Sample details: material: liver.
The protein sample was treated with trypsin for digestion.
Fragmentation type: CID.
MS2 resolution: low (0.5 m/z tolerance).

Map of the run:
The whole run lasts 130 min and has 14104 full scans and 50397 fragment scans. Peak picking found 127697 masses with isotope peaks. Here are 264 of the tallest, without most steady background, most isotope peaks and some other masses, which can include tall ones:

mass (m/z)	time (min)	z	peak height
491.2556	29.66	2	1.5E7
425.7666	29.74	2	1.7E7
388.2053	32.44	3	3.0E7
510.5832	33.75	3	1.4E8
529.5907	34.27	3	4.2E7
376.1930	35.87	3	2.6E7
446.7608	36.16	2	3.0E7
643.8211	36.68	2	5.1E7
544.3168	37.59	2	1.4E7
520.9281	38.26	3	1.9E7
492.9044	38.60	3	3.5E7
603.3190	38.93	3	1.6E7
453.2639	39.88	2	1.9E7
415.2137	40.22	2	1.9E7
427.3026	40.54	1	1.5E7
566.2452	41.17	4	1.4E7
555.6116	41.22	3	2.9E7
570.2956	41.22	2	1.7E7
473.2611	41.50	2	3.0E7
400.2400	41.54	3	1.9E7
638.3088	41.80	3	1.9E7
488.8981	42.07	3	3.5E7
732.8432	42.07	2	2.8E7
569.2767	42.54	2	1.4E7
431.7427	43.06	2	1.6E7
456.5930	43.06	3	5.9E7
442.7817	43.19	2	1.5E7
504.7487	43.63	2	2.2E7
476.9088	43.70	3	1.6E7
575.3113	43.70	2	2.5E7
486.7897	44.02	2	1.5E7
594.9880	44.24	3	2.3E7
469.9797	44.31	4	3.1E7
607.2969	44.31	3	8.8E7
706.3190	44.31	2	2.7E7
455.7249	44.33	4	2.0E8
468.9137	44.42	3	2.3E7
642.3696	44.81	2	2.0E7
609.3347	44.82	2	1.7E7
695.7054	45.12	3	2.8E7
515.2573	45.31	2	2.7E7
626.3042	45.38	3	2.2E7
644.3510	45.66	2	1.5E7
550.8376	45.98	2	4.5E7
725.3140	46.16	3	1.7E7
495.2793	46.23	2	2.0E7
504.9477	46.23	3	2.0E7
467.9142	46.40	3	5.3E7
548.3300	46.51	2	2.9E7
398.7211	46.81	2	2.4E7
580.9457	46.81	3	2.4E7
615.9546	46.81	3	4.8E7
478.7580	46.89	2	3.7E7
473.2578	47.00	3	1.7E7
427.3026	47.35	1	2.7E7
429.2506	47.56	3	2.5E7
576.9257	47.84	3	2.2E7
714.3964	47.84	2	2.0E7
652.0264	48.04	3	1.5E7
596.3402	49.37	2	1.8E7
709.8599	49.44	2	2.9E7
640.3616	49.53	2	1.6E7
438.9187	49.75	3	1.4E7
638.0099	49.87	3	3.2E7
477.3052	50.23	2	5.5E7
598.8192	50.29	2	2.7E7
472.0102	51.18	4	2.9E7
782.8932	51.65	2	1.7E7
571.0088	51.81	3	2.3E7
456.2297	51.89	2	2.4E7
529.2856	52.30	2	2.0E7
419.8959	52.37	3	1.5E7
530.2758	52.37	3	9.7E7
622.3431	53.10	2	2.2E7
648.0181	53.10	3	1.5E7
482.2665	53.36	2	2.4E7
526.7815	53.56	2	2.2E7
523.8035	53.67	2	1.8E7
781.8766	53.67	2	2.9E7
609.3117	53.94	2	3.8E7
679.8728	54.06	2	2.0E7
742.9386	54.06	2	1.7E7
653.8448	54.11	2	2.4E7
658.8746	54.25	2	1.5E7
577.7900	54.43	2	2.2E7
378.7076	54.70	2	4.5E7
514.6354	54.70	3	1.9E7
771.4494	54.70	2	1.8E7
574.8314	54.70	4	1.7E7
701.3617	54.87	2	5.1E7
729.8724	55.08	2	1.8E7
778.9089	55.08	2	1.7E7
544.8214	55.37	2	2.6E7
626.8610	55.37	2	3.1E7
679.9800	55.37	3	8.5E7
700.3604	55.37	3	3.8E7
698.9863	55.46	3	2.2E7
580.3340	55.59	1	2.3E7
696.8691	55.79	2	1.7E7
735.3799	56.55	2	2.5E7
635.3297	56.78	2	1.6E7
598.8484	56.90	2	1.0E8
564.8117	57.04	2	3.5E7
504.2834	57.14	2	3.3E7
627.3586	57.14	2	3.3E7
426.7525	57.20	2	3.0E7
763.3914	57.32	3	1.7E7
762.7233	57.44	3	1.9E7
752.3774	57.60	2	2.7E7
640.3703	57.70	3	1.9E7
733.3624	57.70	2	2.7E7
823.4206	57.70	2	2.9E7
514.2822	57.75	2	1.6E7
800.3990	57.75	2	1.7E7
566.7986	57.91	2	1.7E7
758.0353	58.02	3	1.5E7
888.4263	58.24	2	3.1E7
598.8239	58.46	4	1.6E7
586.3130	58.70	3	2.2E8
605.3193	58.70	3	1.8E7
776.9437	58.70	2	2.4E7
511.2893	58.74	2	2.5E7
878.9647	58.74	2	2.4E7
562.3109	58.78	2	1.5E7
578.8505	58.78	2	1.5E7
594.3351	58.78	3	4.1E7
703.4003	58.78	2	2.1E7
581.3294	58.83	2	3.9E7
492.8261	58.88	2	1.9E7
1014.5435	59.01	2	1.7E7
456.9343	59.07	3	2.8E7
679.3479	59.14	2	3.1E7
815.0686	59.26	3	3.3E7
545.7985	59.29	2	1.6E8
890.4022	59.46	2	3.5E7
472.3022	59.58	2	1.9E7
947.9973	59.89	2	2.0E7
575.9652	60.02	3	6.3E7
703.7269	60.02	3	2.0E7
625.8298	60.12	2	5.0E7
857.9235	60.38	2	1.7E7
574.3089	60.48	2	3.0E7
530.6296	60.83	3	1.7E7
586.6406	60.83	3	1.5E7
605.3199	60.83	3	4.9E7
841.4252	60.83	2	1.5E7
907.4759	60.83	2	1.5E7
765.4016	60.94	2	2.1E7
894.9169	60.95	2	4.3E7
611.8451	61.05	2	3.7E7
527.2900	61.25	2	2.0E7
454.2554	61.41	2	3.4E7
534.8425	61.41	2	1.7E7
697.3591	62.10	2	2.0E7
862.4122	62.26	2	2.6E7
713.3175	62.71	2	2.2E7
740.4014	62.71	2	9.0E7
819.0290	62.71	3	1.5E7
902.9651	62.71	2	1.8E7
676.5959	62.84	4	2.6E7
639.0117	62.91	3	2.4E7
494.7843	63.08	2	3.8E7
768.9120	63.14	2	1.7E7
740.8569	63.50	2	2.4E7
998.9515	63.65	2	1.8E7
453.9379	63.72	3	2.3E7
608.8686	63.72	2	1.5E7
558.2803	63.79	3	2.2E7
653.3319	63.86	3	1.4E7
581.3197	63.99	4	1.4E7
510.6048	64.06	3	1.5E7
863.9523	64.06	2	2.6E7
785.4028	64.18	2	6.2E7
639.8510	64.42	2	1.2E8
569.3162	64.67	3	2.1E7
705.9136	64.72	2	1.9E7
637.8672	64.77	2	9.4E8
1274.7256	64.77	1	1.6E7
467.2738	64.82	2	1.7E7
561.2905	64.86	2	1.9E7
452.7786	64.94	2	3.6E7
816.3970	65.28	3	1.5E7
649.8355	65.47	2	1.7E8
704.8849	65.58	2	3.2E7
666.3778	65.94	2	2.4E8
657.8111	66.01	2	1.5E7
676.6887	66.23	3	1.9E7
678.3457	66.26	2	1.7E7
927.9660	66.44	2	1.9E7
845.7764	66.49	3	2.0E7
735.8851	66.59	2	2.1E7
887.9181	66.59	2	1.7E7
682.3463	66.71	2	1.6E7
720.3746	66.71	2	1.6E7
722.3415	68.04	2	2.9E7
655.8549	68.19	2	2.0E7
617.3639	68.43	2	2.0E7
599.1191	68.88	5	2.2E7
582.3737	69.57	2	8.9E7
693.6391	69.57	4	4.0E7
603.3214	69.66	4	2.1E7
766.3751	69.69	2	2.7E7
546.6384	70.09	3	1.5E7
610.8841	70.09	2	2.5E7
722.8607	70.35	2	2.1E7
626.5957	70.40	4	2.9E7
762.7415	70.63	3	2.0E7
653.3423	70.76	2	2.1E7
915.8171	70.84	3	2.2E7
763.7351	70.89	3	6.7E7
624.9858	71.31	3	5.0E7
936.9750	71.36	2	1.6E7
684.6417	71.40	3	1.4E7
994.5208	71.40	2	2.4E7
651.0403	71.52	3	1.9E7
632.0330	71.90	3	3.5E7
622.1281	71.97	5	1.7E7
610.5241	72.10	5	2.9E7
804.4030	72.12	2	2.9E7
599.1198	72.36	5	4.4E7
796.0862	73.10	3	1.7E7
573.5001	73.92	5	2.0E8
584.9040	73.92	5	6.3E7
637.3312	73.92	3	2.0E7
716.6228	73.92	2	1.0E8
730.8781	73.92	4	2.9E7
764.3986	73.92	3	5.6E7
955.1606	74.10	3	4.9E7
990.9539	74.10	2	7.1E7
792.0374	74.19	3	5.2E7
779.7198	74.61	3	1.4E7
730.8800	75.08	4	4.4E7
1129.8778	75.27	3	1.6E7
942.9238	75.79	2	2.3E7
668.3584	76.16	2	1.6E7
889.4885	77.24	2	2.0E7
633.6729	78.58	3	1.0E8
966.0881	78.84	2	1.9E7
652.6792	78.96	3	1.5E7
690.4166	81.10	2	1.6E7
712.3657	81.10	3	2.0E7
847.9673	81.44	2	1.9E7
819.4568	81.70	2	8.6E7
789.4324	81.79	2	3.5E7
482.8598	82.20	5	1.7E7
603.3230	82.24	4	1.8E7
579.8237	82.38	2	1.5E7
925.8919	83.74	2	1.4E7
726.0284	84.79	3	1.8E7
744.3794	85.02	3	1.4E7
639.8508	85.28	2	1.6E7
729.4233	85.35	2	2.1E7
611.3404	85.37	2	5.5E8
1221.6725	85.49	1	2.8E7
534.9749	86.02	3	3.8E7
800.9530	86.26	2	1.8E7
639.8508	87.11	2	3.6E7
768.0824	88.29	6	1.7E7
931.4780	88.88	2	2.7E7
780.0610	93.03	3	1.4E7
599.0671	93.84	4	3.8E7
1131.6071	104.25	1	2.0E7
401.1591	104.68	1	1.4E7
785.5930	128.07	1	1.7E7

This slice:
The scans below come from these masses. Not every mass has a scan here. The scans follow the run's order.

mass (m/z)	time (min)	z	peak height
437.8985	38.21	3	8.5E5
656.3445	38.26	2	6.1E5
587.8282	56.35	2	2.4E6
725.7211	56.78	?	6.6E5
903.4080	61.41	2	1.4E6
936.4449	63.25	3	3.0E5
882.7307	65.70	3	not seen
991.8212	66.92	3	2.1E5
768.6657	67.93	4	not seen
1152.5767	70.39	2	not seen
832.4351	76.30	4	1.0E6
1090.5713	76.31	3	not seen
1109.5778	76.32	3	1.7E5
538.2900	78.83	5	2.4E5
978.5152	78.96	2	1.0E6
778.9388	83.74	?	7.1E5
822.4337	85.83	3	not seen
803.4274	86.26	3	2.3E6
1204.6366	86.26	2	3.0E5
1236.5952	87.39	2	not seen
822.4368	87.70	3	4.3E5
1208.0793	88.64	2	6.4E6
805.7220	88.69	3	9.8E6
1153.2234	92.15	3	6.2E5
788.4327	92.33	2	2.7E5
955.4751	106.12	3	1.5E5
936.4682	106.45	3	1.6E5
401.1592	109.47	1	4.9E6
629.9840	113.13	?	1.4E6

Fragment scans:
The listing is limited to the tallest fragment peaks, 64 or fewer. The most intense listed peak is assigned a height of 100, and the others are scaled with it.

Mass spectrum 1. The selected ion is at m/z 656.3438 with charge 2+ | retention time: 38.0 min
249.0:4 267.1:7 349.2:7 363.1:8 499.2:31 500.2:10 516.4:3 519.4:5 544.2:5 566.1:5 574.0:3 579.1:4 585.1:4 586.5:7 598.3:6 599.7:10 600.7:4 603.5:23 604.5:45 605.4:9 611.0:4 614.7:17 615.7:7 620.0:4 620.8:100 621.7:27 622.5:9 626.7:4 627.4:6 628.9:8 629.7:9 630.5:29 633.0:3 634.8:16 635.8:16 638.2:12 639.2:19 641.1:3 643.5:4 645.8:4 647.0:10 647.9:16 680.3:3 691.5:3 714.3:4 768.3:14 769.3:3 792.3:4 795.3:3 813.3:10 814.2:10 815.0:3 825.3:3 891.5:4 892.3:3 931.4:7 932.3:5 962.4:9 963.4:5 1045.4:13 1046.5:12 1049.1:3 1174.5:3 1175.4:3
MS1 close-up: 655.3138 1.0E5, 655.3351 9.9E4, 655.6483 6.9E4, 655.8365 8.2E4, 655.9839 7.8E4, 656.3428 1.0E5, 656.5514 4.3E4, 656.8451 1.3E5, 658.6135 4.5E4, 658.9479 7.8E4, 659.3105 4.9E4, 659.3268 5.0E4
Peaks accounted for:
y4	499.2
y5	598.3
y7	768.3
y8	931.4
y9	1045.4
y10	1174.5
b2	267.1
b4	544.2
b6	714.3
b7	813.3
b2-H2O	249.0
b3-H2O	363.1
b7-H2O	795.3
prec-H2O^2+	647.0
y4 isotope	500.2
y7 isotope	769.3
Possible sequences:
  HENYGLVPLNR | almost certain, 99%

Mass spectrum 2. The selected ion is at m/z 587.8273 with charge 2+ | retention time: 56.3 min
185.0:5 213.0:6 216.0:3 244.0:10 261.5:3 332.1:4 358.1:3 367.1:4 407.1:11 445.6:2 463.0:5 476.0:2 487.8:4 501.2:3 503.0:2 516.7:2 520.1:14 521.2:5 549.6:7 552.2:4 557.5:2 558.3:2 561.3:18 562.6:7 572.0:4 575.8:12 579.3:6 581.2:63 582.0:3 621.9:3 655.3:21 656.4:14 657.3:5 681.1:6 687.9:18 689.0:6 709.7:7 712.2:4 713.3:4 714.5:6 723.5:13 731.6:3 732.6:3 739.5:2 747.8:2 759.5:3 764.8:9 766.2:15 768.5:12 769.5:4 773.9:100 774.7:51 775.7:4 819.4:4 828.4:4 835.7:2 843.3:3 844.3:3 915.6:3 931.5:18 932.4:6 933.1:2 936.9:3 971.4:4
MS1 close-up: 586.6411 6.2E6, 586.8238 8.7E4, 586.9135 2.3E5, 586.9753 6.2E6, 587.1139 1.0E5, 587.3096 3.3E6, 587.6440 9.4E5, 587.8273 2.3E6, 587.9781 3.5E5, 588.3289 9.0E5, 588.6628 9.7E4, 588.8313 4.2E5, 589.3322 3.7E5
Peaks accounted for:
y3	332.1
y6	655.3
y7	768.5
y8	931.5
b2	244.0
b3	407.1
b4	520.1
b8	971.4
a2	216.0
b4 isotope	521.2
y7 isotope	769.5
y8 isotope	932.4
Possible sequences:
  [+57.0215]-GEYLPLLQGK | less likely, 30%
  GE[+57.0215]YLPLLQGK | less likely, 5%
Too few site-determining ions to place the modification firmly.

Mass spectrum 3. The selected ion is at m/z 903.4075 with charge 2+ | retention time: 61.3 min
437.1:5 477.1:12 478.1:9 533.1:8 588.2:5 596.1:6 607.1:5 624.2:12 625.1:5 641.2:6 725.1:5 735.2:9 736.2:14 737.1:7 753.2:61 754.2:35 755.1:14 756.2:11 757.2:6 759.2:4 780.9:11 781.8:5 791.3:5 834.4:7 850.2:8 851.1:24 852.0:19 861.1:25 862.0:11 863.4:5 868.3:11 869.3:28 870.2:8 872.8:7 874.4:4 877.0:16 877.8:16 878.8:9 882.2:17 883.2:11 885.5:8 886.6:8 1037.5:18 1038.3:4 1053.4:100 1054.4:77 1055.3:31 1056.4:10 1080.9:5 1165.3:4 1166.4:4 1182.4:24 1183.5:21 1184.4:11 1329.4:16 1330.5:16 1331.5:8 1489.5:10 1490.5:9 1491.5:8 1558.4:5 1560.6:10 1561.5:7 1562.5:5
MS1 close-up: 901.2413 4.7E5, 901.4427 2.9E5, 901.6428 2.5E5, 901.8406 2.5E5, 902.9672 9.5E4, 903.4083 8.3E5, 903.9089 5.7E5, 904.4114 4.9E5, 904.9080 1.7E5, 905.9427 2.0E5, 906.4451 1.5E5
Peaks accounted for:
y4	478.1
y5	641.2
y7	869.3
y9	1053.4
y10	1182.4
y11	1329.4
y12	1489.5
y13	1560.6
y13^2+	780.9
b4	477.1
b5	624.2
b6	753.2
b7	850.2
b10	1165.3
b13	1558.4
b6-H2O	735.2
a5	596.1
a6	725.1
b6-NH3 or y12-H2O^2+	736.2
b5 isotope	625.1
b6 isotope	754.2
y7 isotope	870.2
y9 isotope	1054.4
b10 isotope	1166.4
y10 isotope	1183.5
y11 isotope	1330.5
y12 isotope	1490.5
y13 isotope	1561.5
Possible sequences:
  [+57.0215]-TSAC[+57.0215]FEPSLDYMVTK | more likely than not, 65%

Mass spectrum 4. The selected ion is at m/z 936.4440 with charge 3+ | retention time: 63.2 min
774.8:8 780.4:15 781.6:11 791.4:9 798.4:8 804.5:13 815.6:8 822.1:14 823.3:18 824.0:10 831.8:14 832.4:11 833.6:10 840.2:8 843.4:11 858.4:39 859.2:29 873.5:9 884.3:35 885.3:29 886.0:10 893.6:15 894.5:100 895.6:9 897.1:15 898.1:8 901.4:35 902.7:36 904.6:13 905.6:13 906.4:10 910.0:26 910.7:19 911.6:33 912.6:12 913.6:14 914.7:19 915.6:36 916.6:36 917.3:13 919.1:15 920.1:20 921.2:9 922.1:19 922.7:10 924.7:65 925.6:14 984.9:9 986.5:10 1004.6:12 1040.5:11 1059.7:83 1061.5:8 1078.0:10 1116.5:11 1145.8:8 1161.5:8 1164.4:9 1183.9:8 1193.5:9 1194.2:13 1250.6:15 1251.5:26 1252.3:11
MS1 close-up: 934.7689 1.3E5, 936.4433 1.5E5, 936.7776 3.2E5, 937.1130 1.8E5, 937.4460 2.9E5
Peaks accounted for:
y8	791.4
y9	904.6
y12	1161.5
y18^2+	902.7
b14^2+	824.0
Possible sequences:
  [+57.0215]-HIDC[+57.0215]ASVYGNETEIGEALKESVGSGK | less likely, 25%
  H[+57.0215]IDC[+57.0215]ASVYGNETEIGEALKESVGSGK | less likely, 10%
Too few site-determining ions to place the modification firmly.

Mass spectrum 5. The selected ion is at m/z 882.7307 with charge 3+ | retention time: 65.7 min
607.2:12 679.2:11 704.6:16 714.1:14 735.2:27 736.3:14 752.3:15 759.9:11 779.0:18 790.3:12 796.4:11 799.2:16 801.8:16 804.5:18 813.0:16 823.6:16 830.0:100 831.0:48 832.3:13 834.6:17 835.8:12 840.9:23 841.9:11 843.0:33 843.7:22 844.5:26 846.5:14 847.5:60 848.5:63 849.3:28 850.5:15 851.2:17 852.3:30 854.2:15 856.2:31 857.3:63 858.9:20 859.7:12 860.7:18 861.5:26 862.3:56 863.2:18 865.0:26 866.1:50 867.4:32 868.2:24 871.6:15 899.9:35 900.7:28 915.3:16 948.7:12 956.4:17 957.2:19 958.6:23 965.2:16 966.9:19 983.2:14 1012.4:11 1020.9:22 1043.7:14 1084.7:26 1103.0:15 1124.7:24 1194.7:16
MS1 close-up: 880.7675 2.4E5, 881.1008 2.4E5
Peaks accounted for:
y5	607.2
y6	735.2
y7	848.5
b8	862.3
b13^2+	714.1
b14^2+	779.0
b16^2+	899.9
b17^2+	956.4
b19^2+	1084.7
y6 isotope	736.3
y7 isotope	849.3
b8 isotope	863.2
Possible sequences:
  [+57.0215]-NASNPLAHYDDTAEEILQQC[+57.0215]DGK | less likely, 20%
  NASNPLAH[+57.0215]YDDTAEEILQQC[+57.0215]DGK | less likely, 10%
Too few site-determining ions to place the modification firmly.

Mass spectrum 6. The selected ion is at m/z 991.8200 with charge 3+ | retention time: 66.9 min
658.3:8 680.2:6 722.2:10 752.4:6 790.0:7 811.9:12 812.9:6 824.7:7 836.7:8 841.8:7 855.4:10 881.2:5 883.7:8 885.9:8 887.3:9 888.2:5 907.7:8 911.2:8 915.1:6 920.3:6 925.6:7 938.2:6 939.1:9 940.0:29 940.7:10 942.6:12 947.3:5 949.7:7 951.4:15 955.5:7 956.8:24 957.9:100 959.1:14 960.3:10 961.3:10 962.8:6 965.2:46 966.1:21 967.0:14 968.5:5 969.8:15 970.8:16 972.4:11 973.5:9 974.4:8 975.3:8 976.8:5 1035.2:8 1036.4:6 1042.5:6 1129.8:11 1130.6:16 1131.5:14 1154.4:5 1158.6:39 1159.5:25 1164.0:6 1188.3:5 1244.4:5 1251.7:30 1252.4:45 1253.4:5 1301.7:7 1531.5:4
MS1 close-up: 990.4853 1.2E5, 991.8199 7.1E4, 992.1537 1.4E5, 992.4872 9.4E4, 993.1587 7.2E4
Peaks accounted for:
y7	752.4
y10	1129.8
y13^2+	722.2
y19^2+	1035.2
b8-H2O	887.3
Possible sequences:
  STC[+57.0215]AQLEN[+0.9840]PSVETLPESTFEPVPIQAK | less likely, 25%
  STC[+57.0215]AQ[+0.9840]LENPSVETLPESTFEPVPIQAK | less likely, 10%
Too few site-determining ions to place the modification firmly.

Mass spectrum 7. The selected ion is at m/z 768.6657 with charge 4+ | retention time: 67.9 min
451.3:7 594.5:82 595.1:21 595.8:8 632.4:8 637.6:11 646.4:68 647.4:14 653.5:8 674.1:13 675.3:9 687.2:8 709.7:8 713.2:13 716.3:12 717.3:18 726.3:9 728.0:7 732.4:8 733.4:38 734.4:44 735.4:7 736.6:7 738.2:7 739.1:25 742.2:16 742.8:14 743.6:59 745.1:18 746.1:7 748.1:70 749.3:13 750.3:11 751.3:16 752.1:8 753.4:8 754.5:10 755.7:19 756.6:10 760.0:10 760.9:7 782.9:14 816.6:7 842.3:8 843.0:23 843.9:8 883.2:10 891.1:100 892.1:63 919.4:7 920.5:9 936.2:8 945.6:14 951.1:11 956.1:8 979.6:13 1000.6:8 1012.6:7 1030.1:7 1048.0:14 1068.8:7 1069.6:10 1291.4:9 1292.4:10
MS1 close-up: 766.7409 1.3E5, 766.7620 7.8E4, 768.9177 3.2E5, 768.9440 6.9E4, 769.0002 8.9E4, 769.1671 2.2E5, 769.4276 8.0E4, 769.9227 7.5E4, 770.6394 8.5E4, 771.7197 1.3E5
Peaks accounted for: none made
Possible sequences: unidentified

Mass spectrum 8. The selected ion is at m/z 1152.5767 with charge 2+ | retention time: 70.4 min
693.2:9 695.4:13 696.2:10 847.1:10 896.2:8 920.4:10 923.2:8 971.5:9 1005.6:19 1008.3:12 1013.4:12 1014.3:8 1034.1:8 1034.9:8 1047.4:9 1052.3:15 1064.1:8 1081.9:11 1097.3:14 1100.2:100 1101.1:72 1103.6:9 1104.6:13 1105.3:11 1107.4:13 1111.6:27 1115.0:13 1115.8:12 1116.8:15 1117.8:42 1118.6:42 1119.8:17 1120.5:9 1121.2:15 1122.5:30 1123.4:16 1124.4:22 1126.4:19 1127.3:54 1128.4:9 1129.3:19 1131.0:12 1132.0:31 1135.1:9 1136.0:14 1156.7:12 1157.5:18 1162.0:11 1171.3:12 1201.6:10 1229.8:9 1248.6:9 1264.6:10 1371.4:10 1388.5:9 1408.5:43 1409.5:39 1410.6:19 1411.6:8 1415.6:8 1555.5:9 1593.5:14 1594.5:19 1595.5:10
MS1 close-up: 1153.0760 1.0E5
Peaks accounted for:
y7	695.4
y9	923.2
y13	1408.5
y15	1593.5
y16^2+	847.1
y17^2+	920.4
y19^2+	1052.3
b8	896.2
b10	1122.5
b6-H2O	693.2
b10 isotope	1123.4
y13 isotope	1409.5
Possible sequences:
  TVYTFVGQPEC[+57.0215]VVEGALHAAR | highly likely, 90%

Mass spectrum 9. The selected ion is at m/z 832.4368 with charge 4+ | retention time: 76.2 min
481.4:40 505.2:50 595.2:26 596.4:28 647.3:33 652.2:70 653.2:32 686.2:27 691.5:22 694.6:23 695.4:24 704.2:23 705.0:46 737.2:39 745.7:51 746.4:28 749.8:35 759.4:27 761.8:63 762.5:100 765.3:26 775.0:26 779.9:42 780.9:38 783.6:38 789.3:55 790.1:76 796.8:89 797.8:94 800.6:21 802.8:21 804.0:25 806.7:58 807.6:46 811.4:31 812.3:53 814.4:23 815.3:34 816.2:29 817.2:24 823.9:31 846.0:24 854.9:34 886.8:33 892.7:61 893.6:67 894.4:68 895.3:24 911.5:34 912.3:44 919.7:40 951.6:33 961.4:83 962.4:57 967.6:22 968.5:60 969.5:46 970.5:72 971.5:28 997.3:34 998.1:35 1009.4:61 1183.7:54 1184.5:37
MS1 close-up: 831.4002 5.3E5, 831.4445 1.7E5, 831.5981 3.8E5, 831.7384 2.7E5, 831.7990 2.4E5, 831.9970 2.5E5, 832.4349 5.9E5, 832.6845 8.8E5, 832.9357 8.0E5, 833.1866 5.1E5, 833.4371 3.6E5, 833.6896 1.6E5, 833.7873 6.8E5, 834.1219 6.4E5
Peaks accounted for: none made
Possible sequences: no peptide assigned

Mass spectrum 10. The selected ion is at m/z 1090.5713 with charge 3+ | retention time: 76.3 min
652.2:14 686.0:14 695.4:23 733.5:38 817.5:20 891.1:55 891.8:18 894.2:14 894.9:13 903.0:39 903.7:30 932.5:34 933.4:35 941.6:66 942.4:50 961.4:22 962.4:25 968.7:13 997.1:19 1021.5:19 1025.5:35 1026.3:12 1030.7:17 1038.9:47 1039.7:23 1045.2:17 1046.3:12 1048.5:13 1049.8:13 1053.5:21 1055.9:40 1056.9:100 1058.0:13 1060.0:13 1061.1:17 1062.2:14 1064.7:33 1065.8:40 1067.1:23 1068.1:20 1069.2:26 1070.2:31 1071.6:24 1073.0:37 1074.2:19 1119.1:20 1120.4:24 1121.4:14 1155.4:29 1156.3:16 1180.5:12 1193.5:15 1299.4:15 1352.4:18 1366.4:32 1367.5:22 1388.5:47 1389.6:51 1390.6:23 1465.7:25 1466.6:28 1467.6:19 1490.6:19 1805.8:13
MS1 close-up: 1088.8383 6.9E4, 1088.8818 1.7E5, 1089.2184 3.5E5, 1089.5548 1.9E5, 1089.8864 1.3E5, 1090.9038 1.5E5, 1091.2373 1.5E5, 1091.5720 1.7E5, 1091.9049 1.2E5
Peaks accounted for:
y6	652.2
y9	961.4
y14	1388.5
y18^2+	903.0
y28^3+	968.7
y30^3+	1038.9
b10	1180.5
b13	1465.7
b13^2+	733.5
b15^2+	817.5
b16^2+	891.1
b17^2+	941.6
b19^2+	1025.5
b22^2+	1155.4
b27^2+	1366.4
b29^2+	1466.6
b9-NH3	1048.5
b17-H2O^2+	932.5
b20-H2O^2+	1067.1
y14 isotope	1389.6
Possible sequences:
  RPIHLSFDVDGLDPAFTPATGTPVLGGLSYR | highly likely, 90%

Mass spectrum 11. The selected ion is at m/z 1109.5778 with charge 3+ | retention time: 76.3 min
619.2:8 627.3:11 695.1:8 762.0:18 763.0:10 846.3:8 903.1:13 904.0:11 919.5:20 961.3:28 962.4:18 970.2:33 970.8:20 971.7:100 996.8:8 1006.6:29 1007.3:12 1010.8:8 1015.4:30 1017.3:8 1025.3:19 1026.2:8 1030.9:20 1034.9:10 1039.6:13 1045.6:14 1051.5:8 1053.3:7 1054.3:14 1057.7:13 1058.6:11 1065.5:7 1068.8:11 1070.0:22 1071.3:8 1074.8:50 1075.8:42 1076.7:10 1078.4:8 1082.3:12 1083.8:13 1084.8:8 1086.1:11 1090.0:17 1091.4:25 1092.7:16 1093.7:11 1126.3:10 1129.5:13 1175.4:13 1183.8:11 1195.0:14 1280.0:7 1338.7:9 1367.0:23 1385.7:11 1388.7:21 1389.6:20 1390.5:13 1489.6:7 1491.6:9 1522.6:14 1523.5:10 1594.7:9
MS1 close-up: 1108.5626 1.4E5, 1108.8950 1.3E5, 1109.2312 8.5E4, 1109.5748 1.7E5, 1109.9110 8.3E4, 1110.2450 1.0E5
Peaks accounted for:
y14	1388.7
y14^2+	695.1
y15	1489.6
y18^2+	903.1
y20^2+	1017.3
b10^2+	619.2
b13	1522.6
b13^2+	762.0
b16^2+	919.5
b17^2+	970.2
b19^2+	1054.3
b22^2+	1183.8
b26^2+	1367.0
b30^3+	1051.5
y14 isotope	1389.6
b13 isotope	1523.5
Possible sequences:
  [+57.0215]-RPIHLSFDVDGLDPAFTPATGTPVLGGLSYR | less likely, 20%
  RPIH[+57.0215]LSFDVDGLDPAFTPATGTPVLGGLSYR | less likely, 5%
  RPIHLSFDVD[+57.0215]GLDPAFTPATGTPVLGGLSYR | less likely, 5%
Too few site-determining ions to place the modification firmly.

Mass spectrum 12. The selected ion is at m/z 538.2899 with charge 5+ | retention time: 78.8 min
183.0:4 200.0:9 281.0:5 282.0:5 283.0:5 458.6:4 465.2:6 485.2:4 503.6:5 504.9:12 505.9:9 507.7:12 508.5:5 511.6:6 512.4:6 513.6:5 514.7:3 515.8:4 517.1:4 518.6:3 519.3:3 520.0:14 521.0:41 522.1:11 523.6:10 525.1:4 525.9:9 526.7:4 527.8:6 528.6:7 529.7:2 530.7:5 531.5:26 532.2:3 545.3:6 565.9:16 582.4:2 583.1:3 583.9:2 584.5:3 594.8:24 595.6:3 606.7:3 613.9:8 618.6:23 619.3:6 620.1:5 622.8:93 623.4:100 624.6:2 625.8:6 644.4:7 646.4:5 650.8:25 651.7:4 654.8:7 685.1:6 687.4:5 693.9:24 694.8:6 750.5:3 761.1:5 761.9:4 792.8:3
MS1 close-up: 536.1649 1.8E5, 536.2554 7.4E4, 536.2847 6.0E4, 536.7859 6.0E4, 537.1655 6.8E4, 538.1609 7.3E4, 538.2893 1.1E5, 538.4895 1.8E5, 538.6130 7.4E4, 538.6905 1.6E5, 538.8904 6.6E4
Peaks accounted for:
y13^3+	507.7
b2	200.0
Possible sequences:
  AQIDAWKQILFFFGKHLGSTHSR | highly likely, 90%

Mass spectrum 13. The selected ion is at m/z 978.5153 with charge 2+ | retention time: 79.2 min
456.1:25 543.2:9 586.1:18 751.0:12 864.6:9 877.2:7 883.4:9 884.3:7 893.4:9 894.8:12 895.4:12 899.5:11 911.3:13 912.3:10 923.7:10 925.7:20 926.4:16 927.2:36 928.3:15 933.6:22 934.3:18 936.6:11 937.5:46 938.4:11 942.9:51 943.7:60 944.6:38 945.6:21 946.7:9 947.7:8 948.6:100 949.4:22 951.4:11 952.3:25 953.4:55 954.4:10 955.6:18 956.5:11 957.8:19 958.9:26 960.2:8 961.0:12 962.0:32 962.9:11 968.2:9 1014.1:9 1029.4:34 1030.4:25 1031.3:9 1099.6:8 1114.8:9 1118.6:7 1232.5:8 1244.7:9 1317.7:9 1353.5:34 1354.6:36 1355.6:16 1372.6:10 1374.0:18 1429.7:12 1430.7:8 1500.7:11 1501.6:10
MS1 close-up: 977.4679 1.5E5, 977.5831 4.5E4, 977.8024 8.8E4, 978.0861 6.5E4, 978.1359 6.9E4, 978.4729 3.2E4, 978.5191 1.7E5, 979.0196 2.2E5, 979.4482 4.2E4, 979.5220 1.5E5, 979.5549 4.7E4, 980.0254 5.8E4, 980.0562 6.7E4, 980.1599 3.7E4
Peaks accounted for:
y5	543.2
y9	1029.4
y12	1353.5
y13	1500.7
y13^2+	751.0
y16^2+	893.4
b4	456.1
b8	927.2
b8 isotope	928.3
y9 isotope	1030.4
y12 isotope	1354.6
y13 isotope	1501.6
Possible sequences:
  [+57.0215]-LGLDFPNLPYLIDGSHK | less likely, 30%

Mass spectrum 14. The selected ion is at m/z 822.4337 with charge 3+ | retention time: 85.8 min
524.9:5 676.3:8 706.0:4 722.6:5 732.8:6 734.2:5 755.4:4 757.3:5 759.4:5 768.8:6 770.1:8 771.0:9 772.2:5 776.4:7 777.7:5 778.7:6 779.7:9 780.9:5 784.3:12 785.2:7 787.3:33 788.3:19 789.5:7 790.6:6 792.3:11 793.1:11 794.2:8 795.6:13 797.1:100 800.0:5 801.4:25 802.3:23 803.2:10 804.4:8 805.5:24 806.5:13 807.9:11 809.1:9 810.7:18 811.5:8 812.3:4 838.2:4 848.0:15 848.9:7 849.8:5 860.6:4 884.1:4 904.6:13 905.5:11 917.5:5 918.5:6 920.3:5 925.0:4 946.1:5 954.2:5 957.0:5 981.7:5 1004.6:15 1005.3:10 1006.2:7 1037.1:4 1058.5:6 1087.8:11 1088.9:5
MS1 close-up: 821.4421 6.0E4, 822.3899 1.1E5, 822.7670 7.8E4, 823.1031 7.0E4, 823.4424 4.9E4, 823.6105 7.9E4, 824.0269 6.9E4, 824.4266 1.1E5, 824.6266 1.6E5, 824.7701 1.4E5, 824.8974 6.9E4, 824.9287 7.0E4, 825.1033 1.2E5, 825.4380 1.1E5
Peaks accounted for:
y13^2+	706.0
y14^2+	755.4
y17^2+	848.0
y18^2+	904.6
y19^2+	954.2
y20^2+	1004.6
b15^2+	797.1
y15^2+ or y23^3+	784.3
Possible sequences:
  DDQVTVIGAGVTLH[+57.0215]EALAAAESLK | less likely, 25%
  DDQVTVIGAGVTLHE[+57.0215]ALAAAESLK | less likely, 10%
Too few site-determining ions to place the modification firmly.

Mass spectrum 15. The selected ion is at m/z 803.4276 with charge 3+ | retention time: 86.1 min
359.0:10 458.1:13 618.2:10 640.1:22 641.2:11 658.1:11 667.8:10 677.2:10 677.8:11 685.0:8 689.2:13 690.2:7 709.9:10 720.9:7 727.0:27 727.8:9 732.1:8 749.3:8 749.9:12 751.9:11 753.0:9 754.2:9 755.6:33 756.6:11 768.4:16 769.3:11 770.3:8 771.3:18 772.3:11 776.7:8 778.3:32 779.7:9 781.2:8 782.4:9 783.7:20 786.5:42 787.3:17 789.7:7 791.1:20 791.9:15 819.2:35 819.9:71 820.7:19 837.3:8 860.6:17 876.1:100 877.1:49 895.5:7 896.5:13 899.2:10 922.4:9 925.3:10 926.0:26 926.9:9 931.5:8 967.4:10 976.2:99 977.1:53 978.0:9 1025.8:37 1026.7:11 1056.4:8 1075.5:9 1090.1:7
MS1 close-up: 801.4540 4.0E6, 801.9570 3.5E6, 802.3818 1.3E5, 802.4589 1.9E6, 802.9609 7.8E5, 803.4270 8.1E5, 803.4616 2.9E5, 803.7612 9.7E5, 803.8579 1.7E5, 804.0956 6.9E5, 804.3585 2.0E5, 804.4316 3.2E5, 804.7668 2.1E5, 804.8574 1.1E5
Peaks accounted for:
y6	618.2
y7	689.2
y13^2+	677.2
y15^2+	755.6
y16^2+	791.1
y17^2+	819.9
y18^2+	876.1
y20^2+	976.2
y21^2+	1025.8
y22^2+	1090.1
b3	359.0
b4	458.1
b6	658.1
b7	771.3
b9	899.2
b15^2+	768.4
b17^2+	860.6
b19^2+	931.5
b6-H2O	640.1
y14^2+ or y22^3+	727.0
b6-H2O isotope	641.2
y7 isotope	690.2
b7 isotope	772.3
Possible sequences:
  DDQVTVIGAGVTLHEALAAAESLK | almost certain, 99%

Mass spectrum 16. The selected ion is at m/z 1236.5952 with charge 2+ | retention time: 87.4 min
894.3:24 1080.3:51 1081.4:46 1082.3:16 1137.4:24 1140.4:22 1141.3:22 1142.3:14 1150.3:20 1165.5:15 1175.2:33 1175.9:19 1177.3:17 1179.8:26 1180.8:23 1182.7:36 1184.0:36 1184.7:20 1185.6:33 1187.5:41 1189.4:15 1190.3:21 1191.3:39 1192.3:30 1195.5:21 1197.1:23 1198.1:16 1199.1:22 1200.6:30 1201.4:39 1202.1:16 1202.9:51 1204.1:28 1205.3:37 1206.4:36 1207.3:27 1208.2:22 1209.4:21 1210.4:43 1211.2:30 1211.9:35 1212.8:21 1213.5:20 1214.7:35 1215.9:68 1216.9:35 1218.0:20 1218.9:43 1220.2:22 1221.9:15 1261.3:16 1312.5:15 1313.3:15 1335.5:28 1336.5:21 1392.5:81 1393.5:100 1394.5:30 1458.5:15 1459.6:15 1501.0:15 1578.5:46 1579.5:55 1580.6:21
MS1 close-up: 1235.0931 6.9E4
Peaks accounted for: none made
Possible sequences: not identified

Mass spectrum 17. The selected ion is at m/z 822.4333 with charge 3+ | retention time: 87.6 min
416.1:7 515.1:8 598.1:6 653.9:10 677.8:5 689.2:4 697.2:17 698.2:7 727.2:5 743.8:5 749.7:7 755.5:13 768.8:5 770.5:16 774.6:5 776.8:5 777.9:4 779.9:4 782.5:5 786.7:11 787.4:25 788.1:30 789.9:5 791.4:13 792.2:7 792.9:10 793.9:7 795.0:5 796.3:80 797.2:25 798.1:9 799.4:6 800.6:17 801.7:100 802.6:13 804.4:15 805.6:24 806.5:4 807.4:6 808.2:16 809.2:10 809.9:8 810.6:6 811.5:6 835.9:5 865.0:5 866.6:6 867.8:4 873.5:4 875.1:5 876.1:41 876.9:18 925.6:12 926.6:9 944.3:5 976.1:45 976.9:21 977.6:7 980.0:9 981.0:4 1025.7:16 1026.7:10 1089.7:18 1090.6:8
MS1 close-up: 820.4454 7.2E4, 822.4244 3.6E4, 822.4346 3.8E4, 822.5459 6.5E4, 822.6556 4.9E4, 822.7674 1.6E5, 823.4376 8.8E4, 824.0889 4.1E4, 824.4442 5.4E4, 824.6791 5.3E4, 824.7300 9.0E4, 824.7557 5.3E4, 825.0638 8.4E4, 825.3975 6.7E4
Peaks accounted for:
y9	873.5
y15^2+	755.5
y16^2+	791.4
y18^2+	876.1
y19^2+	925.6
y20^2+	976.1
y21^2+	1025.7
y22^2+	1089.7
b3	416.1
b4	515.1
b15-H2O^2+	788.1
Possible sequences:
  [+57.0215]-DDQVTVIGAGVTLHEALAAAESLK | about even, 50%
  DD[+57.0215]QVTVIGAGVTLHEALAAAESLK | less likely, 10%
  D[+57.0215]DQVTVIGAGVTLHEALAAAESLK | less likely, 10%
Too few site-determining ions to place the modification firmly.

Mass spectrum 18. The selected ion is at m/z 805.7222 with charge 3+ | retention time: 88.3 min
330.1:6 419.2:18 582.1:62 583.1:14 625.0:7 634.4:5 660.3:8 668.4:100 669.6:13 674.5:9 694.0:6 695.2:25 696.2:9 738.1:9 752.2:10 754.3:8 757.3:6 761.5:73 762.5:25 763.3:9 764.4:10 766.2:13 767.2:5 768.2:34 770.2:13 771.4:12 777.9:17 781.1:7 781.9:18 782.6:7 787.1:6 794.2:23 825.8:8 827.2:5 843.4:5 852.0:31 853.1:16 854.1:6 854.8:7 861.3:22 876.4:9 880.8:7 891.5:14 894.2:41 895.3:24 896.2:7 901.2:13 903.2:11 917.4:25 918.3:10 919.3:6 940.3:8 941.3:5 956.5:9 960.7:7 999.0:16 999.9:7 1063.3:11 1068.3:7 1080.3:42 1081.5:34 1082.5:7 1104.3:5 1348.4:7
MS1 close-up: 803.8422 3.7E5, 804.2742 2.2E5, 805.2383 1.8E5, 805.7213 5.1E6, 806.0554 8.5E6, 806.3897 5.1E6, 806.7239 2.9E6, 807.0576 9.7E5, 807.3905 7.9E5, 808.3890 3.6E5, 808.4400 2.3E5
Peaks accounted for:
y3	419.2
y4	582.1
y5	695.2
y6	766.2
y8	940.3
y9	1068.3
y12^2+	668.4
y13^2+	761.5
y15^2+	891.5
b6	781.1
b7	894.2
b8	1080.3
b11^2+	674.5
b12^2+	738.1
b13^2+	781.9
b14^2+	825.8
b15^2+	861.3
b16^2+	917.4
b17^2+	999.0
y13-H2O^2+	752.2
b15-H2O^2+	852.0
b18^2+ or b8-NH3	1063.3
y4 isotope	583.1
y5 isotope	696.2
y6 isotope	767.2
b7 isotope	895.3
y8 isotope	941.3
b8 isotope	1081.5
Possible sequences:
  EFVEEFIWPAVQSSALYEDR | almost certain, 99%

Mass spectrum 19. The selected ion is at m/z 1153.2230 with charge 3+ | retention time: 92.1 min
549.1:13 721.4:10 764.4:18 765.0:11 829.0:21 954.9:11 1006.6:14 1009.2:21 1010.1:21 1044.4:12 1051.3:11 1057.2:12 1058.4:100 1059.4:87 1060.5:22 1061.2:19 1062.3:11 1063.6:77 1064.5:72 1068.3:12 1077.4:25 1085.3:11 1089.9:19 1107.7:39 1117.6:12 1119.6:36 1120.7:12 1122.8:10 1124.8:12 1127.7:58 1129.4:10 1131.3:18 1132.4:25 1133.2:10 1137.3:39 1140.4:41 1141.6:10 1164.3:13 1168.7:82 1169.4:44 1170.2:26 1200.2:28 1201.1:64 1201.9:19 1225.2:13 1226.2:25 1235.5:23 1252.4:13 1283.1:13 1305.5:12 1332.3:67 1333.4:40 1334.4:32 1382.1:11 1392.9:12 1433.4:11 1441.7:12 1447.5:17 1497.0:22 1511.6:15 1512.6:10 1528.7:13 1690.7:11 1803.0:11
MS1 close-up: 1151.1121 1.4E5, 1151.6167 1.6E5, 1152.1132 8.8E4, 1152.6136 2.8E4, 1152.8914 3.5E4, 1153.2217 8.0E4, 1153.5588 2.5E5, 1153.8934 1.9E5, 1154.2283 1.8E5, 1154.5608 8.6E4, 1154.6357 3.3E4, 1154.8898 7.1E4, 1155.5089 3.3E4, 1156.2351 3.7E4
Peaks accounted for:
y5	549.1
y15^2+	764.4
y16^2+	829.0
y20^2+	1063.6
y23^2+	1225.2
y28^2+	1497.0
b6	721.4
b8	1009.2
b12	1447.5
b19^2+	1122.8
b27^2+	1511.6
y10 or b18^2+	1058.4
b23^2+ or y24^2+	1305.5
Possible sequences:
  [+57.0215]-FC[+57.0215]TPASQC[+57.0215]PIIDPAWESPEGVPIEGIIFGGR | about even, 40%

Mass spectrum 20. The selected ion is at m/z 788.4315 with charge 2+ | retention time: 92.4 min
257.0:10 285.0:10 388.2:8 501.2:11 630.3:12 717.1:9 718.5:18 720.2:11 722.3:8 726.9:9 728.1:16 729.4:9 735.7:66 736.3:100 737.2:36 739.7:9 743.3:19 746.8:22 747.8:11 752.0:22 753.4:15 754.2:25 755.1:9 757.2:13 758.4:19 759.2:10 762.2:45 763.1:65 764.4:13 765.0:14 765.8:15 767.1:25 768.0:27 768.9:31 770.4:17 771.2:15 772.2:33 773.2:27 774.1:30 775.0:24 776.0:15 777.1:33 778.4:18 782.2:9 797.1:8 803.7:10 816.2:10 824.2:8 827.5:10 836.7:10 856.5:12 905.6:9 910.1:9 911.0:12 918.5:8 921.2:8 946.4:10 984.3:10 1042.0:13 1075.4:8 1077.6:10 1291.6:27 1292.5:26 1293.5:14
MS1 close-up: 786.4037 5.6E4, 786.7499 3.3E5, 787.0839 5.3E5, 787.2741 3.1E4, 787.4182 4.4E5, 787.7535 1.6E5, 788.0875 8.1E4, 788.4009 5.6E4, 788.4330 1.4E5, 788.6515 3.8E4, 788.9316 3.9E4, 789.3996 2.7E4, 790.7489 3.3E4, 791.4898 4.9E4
Peaks accounted for:
y4	388.2
y5	501.2
y6	630.3
y7	743.3
y8	856.5
y11	1291.6
b2	285.0
b5	720.2
b7	946.4
b8	1075.4
a2	257.0
a7	918.5
y11 isotope	1292.5
Possible sequences:
  [+57.0215]-NIC[+57.0215]QFLIEIGLAK | less likely, 35%

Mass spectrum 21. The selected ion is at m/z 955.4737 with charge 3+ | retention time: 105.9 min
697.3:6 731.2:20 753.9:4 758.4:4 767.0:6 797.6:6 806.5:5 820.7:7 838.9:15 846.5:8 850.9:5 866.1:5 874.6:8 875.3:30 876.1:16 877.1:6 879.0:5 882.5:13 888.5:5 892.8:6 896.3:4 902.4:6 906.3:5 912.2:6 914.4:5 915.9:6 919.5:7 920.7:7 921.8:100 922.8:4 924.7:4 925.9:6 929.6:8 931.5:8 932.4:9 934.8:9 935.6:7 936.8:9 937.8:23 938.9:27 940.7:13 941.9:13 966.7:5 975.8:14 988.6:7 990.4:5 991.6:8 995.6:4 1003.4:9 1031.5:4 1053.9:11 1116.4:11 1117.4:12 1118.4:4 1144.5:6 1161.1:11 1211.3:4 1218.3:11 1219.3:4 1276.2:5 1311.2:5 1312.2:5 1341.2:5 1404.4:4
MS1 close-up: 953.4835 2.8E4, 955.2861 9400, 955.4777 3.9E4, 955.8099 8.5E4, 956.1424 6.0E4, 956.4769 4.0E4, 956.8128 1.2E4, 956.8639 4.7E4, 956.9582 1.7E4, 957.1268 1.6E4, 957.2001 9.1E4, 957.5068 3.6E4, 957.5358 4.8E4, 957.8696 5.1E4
Peaks accounted for:
y6	806.5
y8	990.4
y12^2+	731.2
y14^2+	846.5
y15^2+	875.3
y16^2+	931.5
y20^2+	1161.1
y21^2+	1218.3
b9	1003.4
b17^2+	937.8
b20^2+ or b10	1116.4
Possible sequences:
  GQPFDPTFLIGC[+57.0215]APC[+57.0215]NVIAD[+57.0215]ILFNK | less likely, 35%

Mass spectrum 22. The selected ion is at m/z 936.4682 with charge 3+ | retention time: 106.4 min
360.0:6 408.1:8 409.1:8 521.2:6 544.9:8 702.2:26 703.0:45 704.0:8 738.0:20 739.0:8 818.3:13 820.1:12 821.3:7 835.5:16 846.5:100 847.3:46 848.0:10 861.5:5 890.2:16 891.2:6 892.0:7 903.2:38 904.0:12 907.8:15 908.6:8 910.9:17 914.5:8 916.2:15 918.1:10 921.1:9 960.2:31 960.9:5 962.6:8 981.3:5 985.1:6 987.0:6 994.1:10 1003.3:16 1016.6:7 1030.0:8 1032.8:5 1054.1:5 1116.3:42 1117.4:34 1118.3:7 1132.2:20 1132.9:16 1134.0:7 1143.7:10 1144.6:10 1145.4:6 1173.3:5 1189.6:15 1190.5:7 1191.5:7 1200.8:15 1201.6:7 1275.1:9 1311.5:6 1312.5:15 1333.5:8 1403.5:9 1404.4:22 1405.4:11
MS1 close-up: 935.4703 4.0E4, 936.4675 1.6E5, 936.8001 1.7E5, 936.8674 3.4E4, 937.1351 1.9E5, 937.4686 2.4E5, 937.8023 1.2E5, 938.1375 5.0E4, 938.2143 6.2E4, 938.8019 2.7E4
Peaks accounted for:
y3	408.1
y4	521.2
y12	1403.5
y12^2+	702.2
y13^2+	738.0
y14^2+	818.3
y15^2+	846.5
y16^2+	903.2
y18^2+	1032.8
y20^2+	1132.2
y21^2+	1189.6
y23^2+	1311.5
b8	890.2
b9	1003.3
b10	1116.3
b11	1173.3
b12	1333.5
b13	1404.4
b13^2+	703.0
b18^2+	994.1
b19^2+	1030.0
b21^2+	1143.7
b22^2+	1200.8
b22-H2O^2+	1191.5
b8 isotope	891.2
b10 isotope	1117.4
b13 isotope	1405.4
Possible sequences:
  GQPFDPTFLIGC[+57.0215]APC[+57.0215]NVIADILFNK | almost certain, 99%

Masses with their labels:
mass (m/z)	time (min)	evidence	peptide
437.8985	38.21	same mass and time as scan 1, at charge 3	HENYGLVPLNR
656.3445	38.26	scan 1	HENYGLVPLNR
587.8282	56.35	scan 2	[+57.0215]-GEYLPLLQGK (only a guess)
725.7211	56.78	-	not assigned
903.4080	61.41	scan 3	[+57.0215]-TSAC[+57.0215]FEPSLDYMVTK (uncertain)
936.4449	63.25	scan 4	[+57.0215]-HIDC[+57.0215]ASVYGNETEIGEALKESVGSGK (only a guess)
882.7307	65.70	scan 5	[+57.0215]-NASNPLAHYDDTAEEILQQC[+57.0215]DGK (only a guess)
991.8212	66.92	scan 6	STC[+57.0215]AQLEN[+0.9840]PSVETLPESTFEPVPIQAK (only a guess)
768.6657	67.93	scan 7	not assigned
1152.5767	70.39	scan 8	TVYTFVGQPEC[+57.0215]VVEGALHAAR
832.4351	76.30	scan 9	not assigned
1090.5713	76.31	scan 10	RPIHLSFDVDGLDPAFTPATGTPVLGGLSYR
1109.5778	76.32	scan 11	[+57.0215]-RPIHLSFDVDGLDPAFTPATGTPVLGGLSYR (only a guess)
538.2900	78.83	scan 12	AQIDAWKQILFFFGKHLGSTHSR
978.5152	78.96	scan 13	[+57.0215]-LGLDFPNLPYLIDGSHK (only a guess)
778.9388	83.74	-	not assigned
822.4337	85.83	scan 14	DDQVTVIGAGVTLH[+57.0215]EALAAAESLK (only a guess)
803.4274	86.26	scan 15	DDQVTVIGAGVTLHEALAAAESLK
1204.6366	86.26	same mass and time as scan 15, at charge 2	DDQVTVIGAGVTLHEALAAAESLK
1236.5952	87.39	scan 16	not assigned
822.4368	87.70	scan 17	[+57.0215]-DDQVTVIGAGVTLHEALAAAESLK (only a guess)
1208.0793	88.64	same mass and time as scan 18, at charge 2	EFVEEFIWPAVQSSALYEDR
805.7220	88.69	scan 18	EFVEEFIWPAVQSSALYEDR
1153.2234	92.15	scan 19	[+57.0215]-FC[+57.0215]TPASQC[+57.0215]PIIDPAWESPEGVPIEGIIFGGR (only a guess)
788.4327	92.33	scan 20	[+57.0215]-NIC[+57.0215]QFLIEIGLAK (only a guess)
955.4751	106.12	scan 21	GQPFDPTFLIGC[+57.0215]APC[+57.0215]NVIAD[+57.0215]ILFNK (only a guess)
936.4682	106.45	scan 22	GQPFDPTFLIGC[+57.0215]APC[+57.0215]NVIADILFNK
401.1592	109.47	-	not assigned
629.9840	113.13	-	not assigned